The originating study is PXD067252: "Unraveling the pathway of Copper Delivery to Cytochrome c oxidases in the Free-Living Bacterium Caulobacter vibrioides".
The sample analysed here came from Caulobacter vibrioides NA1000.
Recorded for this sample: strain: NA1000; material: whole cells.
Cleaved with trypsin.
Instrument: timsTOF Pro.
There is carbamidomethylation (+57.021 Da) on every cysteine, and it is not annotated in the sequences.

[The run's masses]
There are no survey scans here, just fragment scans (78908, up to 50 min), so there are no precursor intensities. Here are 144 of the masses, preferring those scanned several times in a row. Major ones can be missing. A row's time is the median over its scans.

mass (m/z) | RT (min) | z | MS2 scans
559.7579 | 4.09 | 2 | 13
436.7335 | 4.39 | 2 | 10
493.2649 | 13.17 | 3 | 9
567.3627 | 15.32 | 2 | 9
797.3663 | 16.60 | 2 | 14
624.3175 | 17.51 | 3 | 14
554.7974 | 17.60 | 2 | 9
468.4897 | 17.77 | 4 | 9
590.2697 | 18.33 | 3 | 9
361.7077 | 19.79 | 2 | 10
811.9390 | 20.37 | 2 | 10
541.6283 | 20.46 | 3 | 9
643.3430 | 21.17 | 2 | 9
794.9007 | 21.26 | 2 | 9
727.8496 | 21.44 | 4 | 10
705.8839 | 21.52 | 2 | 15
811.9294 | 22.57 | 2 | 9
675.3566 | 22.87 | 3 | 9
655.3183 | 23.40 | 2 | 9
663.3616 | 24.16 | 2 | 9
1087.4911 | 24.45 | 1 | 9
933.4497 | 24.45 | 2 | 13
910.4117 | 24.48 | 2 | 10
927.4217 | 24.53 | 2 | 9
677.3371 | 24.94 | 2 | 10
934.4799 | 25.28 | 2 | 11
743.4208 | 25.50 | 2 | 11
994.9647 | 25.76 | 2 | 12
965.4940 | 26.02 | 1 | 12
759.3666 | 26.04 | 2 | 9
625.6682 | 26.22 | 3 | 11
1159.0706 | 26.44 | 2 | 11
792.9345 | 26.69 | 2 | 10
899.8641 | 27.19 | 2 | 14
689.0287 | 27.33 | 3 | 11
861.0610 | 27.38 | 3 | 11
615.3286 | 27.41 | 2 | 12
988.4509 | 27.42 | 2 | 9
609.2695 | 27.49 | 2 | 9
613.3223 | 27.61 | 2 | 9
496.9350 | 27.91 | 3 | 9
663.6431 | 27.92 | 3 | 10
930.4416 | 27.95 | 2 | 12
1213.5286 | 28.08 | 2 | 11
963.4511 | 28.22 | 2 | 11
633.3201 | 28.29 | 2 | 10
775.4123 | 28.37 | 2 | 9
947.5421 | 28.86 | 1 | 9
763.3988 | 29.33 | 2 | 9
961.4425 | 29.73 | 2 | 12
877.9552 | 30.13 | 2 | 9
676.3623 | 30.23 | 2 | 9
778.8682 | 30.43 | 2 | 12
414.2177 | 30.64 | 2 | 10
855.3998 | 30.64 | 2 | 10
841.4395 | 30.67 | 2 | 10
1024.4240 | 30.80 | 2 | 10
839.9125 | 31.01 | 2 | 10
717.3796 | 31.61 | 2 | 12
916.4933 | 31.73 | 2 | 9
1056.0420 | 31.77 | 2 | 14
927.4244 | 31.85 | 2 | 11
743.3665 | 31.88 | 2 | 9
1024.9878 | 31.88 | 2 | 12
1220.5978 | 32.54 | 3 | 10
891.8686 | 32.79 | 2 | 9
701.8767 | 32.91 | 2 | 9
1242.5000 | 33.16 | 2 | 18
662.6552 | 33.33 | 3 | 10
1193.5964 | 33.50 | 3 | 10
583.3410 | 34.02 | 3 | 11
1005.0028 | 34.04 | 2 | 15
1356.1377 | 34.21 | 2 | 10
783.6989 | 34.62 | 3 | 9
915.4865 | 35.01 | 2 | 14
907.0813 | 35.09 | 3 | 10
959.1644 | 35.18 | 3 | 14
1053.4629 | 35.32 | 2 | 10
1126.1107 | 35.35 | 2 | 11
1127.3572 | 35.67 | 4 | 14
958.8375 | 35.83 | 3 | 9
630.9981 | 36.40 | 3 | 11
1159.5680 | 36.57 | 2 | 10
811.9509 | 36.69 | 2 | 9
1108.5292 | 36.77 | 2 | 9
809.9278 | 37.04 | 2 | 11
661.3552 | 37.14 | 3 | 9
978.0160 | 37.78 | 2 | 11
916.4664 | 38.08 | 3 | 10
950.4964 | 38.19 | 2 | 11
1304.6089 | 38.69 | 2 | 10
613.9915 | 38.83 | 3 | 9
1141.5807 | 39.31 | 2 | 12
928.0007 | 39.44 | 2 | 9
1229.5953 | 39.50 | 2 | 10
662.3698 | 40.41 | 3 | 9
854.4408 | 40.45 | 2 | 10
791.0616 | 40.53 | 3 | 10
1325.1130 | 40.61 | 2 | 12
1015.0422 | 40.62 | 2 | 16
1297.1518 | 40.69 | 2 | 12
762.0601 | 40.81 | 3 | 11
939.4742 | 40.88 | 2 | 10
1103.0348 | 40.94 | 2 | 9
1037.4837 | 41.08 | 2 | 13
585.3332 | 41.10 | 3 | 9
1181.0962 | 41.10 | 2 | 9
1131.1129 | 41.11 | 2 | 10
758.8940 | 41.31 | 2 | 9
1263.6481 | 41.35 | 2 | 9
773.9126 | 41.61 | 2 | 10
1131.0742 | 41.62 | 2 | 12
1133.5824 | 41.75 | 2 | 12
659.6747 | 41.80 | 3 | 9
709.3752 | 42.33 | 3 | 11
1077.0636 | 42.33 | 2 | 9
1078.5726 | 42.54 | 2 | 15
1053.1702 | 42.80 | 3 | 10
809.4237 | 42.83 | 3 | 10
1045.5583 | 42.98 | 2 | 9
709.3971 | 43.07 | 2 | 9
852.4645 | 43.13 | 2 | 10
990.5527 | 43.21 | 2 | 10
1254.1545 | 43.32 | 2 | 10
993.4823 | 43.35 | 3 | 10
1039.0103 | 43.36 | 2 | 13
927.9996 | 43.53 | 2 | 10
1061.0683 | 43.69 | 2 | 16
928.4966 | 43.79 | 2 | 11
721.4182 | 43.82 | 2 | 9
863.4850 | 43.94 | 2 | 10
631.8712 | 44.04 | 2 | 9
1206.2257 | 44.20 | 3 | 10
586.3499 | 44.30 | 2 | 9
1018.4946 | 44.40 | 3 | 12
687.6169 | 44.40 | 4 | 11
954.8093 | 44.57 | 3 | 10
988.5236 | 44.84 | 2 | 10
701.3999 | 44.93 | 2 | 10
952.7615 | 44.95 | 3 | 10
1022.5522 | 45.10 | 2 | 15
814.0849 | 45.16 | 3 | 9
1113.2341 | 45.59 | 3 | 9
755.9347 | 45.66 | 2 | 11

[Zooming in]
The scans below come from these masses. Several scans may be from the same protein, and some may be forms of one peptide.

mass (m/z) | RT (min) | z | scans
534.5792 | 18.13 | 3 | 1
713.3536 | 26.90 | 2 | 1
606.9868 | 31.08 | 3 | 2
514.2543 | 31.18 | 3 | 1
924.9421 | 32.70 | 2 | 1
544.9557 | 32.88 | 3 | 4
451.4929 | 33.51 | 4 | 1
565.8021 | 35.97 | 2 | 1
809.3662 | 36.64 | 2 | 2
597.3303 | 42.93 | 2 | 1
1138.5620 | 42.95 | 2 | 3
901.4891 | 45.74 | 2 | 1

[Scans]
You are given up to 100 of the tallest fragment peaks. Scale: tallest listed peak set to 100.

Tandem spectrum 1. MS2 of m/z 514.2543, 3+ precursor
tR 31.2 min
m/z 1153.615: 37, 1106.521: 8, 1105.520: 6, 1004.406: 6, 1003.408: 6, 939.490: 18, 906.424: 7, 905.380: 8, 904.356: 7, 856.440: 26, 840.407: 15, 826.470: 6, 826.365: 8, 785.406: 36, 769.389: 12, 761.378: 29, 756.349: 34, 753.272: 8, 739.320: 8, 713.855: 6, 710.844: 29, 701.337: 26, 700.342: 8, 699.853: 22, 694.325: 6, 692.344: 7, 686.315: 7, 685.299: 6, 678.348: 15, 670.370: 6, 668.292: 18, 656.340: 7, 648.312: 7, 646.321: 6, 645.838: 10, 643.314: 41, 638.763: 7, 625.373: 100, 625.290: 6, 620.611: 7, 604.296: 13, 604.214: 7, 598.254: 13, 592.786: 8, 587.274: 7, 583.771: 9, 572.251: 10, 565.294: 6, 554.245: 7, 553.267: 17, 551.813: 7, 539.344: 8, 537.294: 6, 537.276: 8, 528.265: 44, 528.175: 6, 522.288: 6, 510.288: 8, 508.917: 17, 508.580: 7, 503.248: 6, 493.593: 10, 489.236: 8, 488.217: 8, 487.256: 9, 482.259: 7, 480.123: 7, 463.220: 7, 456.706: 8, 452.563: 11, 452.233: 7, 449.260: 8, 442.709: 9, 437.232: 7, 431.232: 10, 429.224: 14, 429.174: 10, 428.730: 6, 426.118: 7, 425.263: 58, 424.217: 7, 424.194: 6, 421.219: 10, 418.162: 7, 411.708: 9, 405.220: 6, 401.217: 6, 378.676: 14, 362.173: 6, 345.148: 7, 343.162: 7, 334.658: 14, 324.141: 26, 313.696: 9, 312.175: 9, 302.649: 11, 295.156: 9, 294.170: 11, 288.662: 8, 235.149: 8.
ID: WHITM(ox)ACSILHR
Confidence: very high, 99%
From: Succinate dehydrogenase cytochrome b556 subunit (sdhC, A0A0H3CDW7)
Matched peaks:
625.37,y5
425.26,y3
1153.62,y10-CH4SO
785.41,y6
756.35,b6
324.14,b2
856.44,y7
378.68,b6^2
295.16,y2-NH3
312.18,y2
437.23,b3
508.58,precursor-NH3^3
343.16,b5^2
692.34,b6-CH4SO
685.30,b5
1003.41,b8
1004.41,b8 M+1
428.73,y7^2
362.17,internal ITM(ox)

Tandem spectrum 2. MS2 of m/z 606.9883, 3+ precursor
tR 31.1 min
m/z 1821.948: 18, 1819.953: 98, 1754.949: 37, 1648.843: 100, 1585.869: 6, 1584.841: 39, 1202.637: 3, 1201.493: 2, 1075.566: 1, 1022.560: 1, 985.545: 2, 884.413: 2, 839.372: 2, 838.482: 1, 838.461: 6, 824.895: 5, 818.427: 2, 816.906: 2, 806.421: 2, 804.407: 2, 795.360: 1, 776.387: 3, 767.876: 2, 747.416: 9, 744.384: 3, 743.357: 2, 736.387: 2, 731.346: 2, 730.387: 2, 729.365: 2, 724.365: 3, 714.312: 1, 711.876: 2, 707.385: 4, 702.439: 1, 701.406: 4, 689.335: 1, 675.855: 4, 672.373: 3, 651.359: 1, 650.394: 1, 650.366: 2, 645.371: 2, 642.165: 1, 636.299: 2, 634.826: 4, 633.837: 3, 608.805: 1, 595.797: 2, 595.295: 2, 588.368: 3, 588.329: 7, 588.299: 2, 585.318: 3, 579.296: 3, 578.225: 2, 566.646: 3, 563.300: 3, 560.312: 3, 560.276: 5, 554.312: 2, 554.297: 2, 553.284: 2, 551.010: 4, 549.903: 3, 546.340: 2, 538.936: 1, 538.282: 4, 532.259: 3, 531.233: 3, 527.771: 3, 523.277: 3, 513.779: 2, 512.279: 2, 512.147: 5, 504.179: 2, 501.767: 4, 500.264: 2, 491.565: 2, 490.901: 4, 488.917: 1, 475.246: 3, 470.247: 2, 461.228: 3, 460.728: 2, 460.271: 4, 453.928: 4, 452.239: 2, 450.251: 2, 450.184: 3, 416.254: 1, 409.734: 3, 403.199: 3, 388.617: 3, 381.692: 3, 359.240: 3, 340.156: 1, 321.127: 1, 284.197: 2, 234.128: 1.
ID: GLPERPM(ox)SPHLQVWR
Confidence: very high, 99%
From: Succinate dehydrogenase cytochrome b556 subunit (sdhC, A0A0H3CDW7)
Matched peaks:
1648.84,y13
1584.84,y13-CH4SO
588.33,y4
838.46,y6
701.41,y5
460.27,y3
776.39,y12^2
711.88,y11^2
884.41,b8
767.88,y12-NH3^2
650.37,b6
1022.56,y8

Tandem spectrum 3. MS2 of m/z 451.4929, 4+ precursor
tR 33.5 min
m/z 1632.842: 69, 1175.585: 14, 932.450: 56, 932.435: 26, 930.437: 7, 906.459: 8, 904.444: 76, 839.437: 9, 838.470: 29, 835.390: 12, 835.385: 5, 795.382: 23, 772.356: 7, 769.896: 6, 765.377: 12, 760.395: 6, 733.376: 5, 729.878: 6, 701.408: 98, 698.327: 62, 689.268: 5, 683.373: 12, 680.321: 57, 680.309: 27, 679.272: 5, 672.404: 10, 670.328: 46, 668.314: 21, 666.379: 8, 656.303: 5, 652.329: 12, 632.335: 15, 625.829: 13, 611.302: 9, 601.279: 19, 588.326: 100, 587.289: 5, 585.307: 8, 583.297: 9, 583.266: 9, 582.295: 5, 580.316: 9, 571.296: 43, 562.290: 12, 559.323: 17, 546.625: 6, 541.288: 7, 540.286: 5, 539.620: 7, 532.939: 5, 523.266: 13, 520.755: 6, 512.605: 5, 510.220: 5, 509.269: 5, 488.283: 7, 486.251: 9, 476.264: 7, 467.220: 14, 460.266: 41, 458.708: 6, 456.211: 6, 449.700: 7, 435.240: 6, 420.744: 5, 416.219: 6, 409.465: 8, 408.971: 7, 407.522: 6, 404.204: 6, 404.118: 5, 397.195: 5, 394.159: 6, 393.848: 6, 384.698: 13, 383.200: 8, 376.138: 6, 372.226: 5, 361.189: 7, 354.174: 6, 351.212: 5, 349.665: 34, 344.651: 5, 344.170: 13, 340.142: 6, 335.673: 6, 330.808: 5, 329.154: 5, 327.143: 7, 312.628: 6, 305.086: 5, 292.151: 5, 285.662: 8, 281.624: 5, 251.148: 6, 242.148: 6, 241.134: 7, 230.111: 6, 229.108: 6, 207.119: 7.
Compared with scan 2, the neutral mass is about 16.00 Da lighter. Recurring here: scan 2's y3, y4, y5 and y6. Moved by the same mass: that scan's y13 to 1632.84.
ID: GLPERPMSPHLQVWR
Confidence: very high, 99%
From: Succinate dehydrogenase cytochrome b556 subunit (sdhC, A0A0H3CDW7)
Matched peaks:
588.33,y4
701.41,y5
1632.84,y13
698.33,internal PERPMS
571.30,y4-NH3
460.27,y3
838.47,y6
344.17,y2-NH3
625.83,y10^2
611.30,internal PERPM
476.26,internal PHLQ
512.61,y12^3
351.21,y5^2

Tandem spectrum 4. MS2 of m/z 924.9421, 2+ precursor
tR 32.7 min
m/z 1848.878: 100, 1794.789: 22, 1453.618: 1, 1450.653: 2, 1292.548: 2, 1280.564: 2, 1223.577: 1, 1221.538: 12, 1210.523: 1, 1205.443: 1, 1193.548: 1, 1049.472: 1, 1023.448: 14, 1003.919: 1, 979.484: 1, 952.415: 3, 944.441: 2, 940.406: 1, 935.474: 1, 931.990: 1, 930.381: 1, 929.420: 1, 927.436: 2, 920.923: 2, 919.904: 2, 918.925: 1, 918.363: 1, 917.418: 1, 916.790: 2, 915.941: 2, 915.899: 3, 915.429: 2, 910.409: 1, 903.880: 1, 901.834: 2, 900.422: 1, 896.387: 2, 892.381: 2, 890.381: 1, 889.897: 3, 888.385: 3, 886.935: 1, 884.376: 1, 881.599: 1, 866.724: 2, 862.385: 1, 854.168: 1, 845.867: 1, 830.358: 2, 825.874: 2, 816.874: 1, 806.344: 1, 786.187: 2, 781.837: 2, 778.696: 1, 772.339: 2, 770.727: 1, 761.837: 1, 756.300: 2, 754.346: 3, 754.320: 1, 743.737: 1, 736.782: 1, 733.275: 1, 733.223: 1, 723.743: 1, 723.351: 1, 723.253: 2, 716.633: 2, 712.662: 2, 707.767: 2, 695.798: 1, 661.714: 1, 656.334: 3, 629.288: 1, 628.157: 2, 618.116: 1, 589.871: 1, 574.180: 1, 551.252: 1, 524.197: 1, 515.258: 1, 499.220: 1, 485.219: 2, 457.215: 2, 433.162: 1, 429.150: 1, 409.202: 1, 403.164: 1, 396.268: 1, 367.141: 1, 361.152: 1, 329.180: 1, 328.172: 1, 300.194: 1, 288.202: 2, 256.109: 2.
ID: KAPVMEGAMSFANPQDR
Confidence: high, 90%
From: Carboxymethylenebutenolidase (CCNA_02443, A0A0H3C9S8)
Matched peaks:
1848.88,precursor
656.33,b6
915.94,precursor-H2O^2
915.43,b9
1193.55,y11
629.29,y5
396.27,b4
917.42,y8-NH3
816.87,y15-NH3^2
515.26,y4
1453.62,y13

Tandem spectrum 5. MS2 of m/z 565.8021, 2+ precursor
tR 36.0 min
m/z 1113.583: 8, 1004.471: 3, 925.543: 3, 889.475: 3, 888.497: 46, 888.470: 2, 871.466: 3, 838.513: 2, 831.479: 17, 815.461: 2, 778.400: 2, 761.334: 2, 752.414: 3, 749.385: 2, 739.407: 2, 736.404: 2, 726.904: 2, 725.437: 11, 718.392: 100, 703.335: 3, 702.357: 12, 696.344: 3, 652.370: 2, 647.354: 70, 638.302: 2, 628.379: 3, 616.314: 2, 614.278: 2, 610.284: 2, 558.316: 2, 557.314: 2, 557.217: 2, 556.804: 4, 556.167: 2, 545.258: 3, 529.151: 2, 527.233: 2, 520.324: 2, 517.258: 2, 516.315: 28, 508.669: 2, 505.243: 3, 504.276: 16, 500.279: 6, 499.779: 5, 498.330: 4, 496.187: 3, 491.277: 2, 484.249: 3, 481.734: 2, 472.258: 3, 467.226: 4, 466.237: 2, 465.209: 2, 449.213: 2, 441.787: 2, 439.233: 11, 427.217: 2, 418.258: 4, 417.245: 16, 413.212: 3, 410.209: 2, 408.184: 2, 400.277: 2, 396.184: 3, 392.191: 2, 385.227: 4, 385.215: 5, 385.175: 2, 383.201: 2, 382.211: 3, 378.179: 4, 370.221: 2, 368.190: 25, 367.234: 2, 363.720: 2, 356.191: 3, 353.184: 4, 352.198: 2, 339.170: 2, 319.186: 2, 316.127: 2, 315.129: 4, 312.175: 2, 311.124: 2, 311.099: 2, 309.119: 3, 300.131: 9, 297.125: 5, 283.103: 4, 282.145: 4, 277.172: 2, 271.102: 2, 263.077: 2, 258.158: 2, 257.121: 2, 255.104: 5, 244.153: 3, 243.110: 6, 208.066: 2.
ID: GGQGLAMVLER
Confidence: very high, 99%
From: Membrane permease (CCNA_02971, A0A0H3CB40)
Matched peaks:
718.39,y6
647.35,y5
888.50,y8
516.32,y4
831.48,y7
417.25,y3
300.13,b4
243.11,b3
500.28,y9-H2O^2 M+1
499.78,y9-H2O^2
283.10,b4-NH3
467.23,b6-NH3
556.80,precursor-H2O^2
484.25,b6
413.21,b5
696.34,b8-H2O
356.19,internal GQGL
396.18,b5-NH3
871.47,y8-NH3
466.24,b6-H2O

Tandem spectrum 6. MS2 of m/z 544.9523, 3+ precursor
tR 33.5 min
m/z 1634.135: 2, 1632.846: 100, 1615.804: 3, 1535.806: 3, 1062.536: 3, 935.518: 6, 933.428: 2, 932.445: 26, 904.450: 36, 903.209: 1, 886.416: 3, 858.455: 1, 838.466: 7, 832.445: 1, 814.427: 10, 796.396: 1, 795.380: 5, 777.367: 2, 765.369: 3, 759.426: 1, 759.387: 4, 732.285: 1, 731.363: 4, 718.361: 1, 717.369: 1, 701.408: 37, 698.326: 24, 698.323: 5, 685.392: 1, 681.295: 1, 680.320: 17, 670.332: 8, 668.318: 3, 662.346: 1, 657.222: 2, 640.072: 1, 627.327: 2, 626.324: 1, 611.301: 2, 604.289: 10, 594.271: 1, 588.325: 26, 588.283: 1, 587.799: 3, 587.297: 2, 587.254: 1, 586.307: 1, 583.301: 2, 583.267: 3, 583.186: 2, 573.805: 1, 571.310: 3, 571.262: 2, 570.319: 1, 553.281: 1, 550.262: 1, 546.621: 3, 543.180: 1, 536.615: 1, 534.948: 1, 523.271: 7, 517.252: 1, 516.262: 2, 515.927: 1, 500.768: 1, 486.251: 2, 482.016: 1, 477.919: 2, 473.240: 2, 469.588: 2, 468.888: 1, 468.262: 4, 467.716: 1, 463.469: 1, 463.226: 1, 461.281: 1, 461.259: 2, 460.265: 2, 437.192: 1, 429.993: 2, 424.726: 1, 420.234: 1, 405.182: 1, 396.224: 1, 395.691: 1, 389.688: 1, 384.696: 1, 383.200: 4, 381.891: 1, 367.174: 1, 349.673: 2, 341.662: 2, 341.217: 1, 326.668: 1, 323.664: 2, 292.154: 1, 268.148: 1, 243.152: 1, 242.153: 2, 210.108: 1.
Compared with scan 3, this peptide measures about 170.11 Da lighter. Shared peaks include that scan's y3, y4, y5 and y6.
ID: PERPMSPHLQVWR
Confidence: very high, 99%
From: Succinate dehydrogenase cytochrome b556 subunit (sdhC, A0A0H3CDW7)
Matched peaks:
1632.85,precursor
701.41,y5
588.33,y4
932.45,b8
698.33,b6
680.32,b6-H2O
670.33,a6
838.47,y6
523.27,b9^2
935.52,y7
795.38,b7
468.26,y7^2
759.39,y12-H2O^2
383.20,b3
1535.81,y12
460.27,y3
777.37,b7-H2O
587.30,b10^2
469.59,y11^3
583.30,a5
349.67,b6^2
611.30,b5
341.22,internal LQV
594.27,b5-NH3
681.30,b6-NH3
463.23,b4-NH3

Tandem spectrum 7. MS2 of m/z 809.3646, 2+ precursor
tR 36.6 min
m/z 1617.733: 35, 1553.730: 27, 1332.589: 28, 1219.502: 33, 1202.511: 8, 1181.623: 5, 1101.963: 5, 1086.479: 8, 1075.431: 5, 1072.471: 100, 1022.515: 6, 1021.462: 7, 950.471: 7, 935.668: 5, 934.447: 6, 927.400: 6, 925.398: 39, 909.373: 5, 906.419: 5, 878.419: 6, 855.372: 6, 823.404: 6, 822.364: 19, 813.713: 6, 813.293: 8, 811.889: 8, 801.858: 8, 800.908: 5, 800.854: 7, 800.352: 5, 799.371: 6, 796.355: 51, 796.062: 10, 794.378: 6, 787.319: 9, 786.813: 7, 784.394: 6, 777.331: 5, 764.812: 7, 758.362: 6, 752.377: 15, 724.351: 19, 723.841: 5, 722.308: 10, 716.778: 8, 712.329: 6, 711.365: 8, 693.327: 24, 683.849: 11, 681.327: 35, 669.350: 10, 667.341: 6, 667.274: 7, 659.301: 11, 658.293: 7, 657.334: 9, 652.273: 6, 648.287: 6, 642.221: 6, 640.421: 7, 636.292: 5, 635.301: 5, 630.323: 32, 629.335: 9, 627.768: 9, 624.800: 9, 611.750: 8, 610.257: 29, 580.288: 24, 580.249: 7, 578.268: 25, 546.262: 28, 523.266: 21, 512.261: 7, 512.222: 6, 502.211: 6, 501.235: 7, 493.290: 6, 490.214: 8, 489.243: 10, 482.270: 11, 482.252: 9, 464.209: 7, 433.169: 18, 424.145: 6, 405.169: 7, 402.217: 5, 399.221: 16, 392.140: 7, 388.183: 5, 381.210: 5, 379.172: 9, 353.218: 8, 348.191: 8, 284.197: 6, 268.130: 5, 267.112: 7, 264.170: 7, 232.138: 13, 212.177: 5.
ID: GDILM(ox)FEDTGYQGR
Confidence: very high, 99%
From: Beta/gamma crystallin family protein (CCNA_01076, A0A0H3C6F3)
Matched peaks:
1072.47,y9
796.36,y7
925.40,y8
681.33,y6
1219.50,y10
610.26,y10^2
546.26,b5
1332.59,y11
580.29,y5
693.33,b6
523.27,y4
822.36,b7
399.22,b4
232.14,y2
658.29,y11-NH3^2
800.85,precursor-NH3^2
794.38,a7
800.35,precursor-H2O^2
268.13,b3-H2O
381.21,b4-H2O

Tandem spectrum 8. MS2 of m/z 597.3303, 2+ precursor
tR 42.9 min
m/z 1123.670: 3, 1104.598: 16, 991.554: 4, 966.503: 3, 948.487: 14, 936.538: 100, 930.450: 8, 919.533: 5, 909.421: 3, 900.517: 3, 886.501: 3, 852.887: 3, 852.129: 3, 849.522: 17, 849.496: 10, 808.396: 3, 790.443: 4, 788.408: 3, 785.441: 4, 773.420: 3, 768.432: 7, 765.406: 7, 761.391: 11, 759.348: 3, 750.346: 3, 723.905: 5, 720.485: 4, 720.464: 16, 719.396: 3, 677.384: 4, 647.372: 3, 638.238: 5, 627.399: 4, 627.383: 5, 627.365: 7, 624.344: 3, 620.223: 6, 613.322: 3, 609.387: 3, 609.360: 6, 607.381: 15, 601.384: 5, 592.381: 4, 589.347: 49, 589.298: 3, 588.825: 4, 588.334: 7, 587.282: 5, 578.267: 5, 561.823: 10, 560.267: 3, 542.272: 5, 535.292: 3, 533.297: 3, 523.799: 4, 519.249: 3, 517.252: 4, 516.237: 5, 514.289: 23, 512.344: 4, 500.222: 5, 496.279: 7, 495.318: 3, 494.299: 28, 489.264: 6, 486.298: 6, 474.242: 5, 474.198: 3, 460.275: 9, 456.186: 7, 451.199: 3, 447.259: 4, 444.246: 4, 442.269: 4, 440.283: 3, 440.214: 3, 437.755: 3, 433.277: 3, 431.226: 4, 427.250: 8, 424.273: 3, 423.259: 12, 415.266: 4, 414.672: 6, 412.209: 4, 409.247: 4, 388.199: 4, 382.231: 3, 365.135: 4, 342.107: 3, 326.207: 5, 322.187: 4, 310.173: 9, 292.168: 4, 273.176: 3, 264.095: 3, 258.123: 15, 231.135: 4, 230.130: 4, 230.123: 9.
ID: AWSELLALYK
Confidence: very high, 99%
From: Carboxymethylenebutenolidase (CCNA_02443, A0A0H3C9S8)
Matched peaks:
936.54,y8
494.30,y4
1104.60,y9-H2O
720.46,y6
258.12,b2
607.38,y5
423.26,y3
310.17,y2
456.19,b4-H2O
587.28,b5
292.17,y2-H2O
230.13,a2
474.20,b4

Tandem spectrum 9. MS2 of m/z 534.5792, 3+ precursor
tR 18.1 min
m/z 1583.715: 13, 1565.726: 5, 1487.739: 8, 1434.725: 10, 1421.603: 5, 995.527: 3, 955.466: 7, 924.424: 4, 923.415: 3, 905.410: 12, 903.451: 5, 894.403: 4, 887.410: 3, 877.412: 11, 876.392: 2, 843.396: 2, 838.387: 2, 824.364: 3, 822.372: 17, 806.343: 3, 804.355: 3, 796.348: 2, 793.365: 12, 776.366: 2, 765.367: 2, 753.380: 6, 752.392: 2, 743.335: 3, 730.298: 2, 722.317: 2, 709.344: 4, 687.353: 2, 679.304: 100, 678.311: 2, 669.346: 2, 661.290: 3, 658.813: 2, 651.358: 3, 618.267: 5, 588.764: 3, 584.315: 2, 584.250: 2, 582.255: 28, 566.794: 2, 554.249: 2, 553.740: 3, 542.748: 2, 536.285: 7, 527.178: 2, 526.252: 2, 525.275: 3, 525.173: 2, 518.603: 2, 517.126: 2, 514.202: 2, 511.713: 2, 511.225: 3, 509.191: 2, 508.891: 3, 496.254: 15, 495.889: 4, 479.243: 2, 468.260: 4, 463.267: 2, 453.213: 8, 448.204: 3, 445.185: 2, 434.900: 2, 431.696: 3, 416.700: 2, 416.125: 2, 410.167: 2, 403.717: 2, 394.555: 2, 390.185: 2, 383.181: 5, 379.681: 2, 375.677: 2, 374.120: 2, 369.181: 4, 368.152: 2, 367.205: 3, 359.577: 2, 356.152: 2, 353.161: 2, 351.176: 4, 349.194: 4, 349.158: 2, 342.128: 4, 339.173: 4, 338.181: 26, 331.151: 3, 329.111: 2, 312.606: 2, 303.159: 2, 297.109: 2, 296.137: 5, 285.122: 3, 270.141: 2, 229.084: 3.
ID: GDILMFEDTGYQGR
Confidence: low, 60%
From: Beta/gamma crystallin family protein (CCNA_01076, A0A0H3C6F3), if the peptide is right
Matched peaks:
796.35,y7
658.81,y11^2

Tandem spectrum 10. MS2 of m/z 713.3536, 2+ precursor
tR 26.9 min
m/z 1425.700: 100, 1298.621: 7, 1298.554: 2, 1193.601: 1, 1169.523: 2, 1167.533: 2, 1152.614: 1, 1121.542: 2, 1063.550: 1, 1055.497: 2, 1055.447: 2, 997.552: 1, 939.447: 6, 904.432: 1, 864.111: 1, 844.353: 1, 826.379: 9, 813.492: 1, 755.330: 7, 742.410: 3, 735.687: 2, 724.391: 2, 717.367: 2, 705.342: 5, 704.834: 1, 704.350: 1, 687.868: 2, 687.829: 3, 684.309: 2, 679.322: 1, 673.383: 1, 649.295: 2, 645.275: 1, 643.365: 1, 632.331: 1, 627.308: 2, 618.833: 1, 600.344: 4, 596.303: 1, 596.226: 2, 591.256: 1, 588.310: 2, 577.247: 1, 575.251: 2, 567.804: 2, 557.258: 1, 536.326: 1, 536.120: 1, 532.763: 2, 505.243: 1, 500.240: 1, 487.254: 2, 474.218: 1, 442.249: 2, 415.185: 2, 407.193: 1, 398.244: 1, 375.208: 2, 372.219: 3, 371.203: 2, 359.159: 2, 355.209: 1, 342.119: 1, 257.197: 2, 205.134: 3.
ID: KKDDLAAACFMR
Confidence: very high, 99%
From: TetR-family transcriptional regulator (CCNA_03296, A0A0H3CCR9)
Matched peaks:
1425.70,precursor
826.38,y7
755.33,y6
939.45,y8
600.34,b5
372.22,b3
742.41,b7
1169.52,y10
649.30,y11^2
359.16,internal KDD
415.19,internal DDLA
596.23,y4-NH3
487.25,b4
684.31,y5
257.20,b2
724.39,b7-H2O
704.35,precursor-H2O^2
704.83,precursor-NH3^2

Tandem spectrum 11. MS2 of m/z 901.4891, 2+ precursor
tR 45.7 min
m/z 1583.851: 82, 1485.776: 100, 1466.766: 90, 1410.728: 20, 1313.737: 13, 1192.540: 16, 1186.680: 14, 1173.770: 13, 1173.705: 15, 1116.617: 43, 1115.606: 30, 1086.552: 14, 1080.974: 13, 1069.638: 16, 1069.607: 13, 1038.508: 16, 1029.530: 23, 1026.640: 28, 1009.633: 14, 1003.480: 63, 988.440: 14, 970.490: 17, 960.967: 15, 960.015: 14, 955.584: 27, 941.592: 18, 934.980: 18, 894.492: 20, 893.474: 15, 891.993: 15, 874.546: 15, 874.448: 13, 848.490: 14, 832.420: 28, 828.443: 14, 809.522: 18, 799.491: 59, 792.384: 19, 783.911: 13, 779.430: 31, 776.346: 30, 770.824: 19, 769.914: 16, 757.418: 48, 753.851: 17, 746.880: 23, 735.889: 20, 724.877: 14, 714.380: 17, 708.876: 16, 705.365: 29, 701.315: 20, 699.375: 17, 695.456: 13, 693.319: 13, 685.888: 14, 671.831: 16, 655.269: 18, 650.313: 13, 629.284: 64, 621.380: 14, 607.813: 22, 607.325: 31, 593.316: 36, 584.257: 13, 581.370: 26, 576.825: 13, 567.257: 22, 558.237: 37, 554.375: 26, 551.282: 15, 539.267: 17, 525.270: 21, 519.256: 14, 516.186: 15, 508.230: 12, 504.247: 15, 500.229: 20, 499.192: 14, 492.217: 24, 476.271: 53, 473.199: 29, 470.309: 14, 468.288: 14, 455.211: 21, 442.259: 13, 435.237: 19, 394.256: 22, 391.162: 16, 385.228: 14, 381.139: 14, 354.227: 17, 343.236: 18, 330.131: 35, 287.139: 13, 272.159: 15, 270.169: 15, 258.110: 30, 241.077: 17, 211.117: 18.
ID: EEAADLFARPLLTGVLS
Confidence: very high, 99%
From: TetR-family transcriptional regulator (CCNA_03296, A0A0H3CCR9)
Matched peaks:
1466.77,b14-H2O
1583.85,b15
629.28,b6
1003.48,b9
799.49,y8
476.27,y5
330.13,b3
607.33,b11^2
258.11,internal AAD
776.35,b7
705.37,b13-H2O^2
1026.64,y10
955.58,y9
1410.73,b13-NH3
714.38,b13^2
241.08,b2-H2O
516.19,b5
1173.71,y11
272.16,internal LTG
828.44,y16-NH3^2
783.91,b15-NH3^2

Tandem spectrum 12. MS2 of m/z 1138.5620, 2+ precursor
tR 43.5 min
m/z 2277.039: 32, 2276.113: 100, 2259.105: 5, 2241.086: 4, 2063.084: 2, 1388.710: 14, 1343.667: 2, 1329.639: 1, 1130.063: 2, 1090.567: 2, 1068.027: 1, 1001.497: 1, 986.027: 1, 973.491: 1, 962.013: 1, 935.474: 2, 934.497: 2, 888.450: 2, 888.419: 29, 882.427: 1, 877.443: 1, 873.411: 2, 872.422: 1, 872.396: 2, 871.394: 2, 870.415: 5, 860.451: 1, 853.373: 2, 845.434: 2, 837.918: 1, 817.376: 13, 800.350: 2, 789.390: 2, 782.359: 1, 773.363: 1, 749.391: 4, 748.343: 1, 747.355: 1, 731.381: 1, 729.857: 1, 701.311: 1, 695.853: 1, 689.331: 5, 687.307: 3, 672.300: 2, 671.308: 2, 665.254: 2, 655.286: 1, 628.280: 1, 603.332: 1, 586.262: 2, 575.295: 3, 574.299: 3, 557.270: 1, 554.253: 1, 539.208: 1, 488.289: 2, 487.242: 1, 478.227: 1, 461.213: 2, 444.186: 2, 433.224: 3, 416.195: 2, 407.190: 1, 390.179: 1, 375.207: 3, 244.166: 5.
ID: unknown

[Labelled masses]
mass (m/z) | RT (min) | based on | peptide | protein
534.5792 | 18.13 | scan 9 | GDILMFEDTGYQGR (uncertain) | Beta/gamma crystallin family protein (A0A0H3C6F3), if the peptide is right
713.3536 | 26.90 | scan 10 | KKDDLAAACFMR | TetR-family transcriptional regulator (A0A0H3CCR9)
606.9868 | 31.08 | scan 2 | GLPERPM(ox)SPHLQVWR | sdhC
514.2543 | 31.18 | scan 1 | WHITM(ox)ACSILHR | sdhC
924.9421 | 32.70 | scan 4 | KAPVMEGAMSFANPQDR | Carboxymethylenebutenolidase (A0A0H3C9S8)
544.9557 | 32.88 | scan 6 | PERPMSPHLQVWR | sdhC
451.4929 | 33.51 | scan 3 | GLPERPMSPHLQVWR | sdhC
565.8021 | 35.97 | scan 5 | GGQGLAMVLER | Membrane permease (A0A0H3CB40)
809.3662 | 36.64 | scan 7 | GDILM(ox)FEDTGYQGR | Beta/gamma crystallin family protein (A0A0H3C6F3)
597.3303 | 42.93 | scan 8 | AWSELLALYK | Carboxymethylenebutenolidase (A0A0H3C9S8)
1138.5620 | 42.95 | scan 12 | no label | -
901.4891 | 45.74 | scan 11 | EEAADLFARPLLTGVLS | TetR-family transcriptional regulator (A0A0H3CCR9)

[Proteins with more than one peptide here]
- Scans 1, 2, 3 and 6: 3 peptides of Succinate dehydrogenase cytochrome b556 subunit (sdhC, A0A0H3CDW7). These scans cover residues 7-33 of its 135 residues.
- Scans 4 and 8: 2 peptides of Carboxymethylenebutenolidase (CCNA_02443, A0A0H3C9S8). These scans cover residues 109-125 and 274-283 of its 286 residues.
- Scans 10 and 11: 2 peptides of TetR-family transcriptional regulator (CCNA_03296, A0A0H3CCR9). These scans cover residues 62-73 and 395-411 of its 411 residues.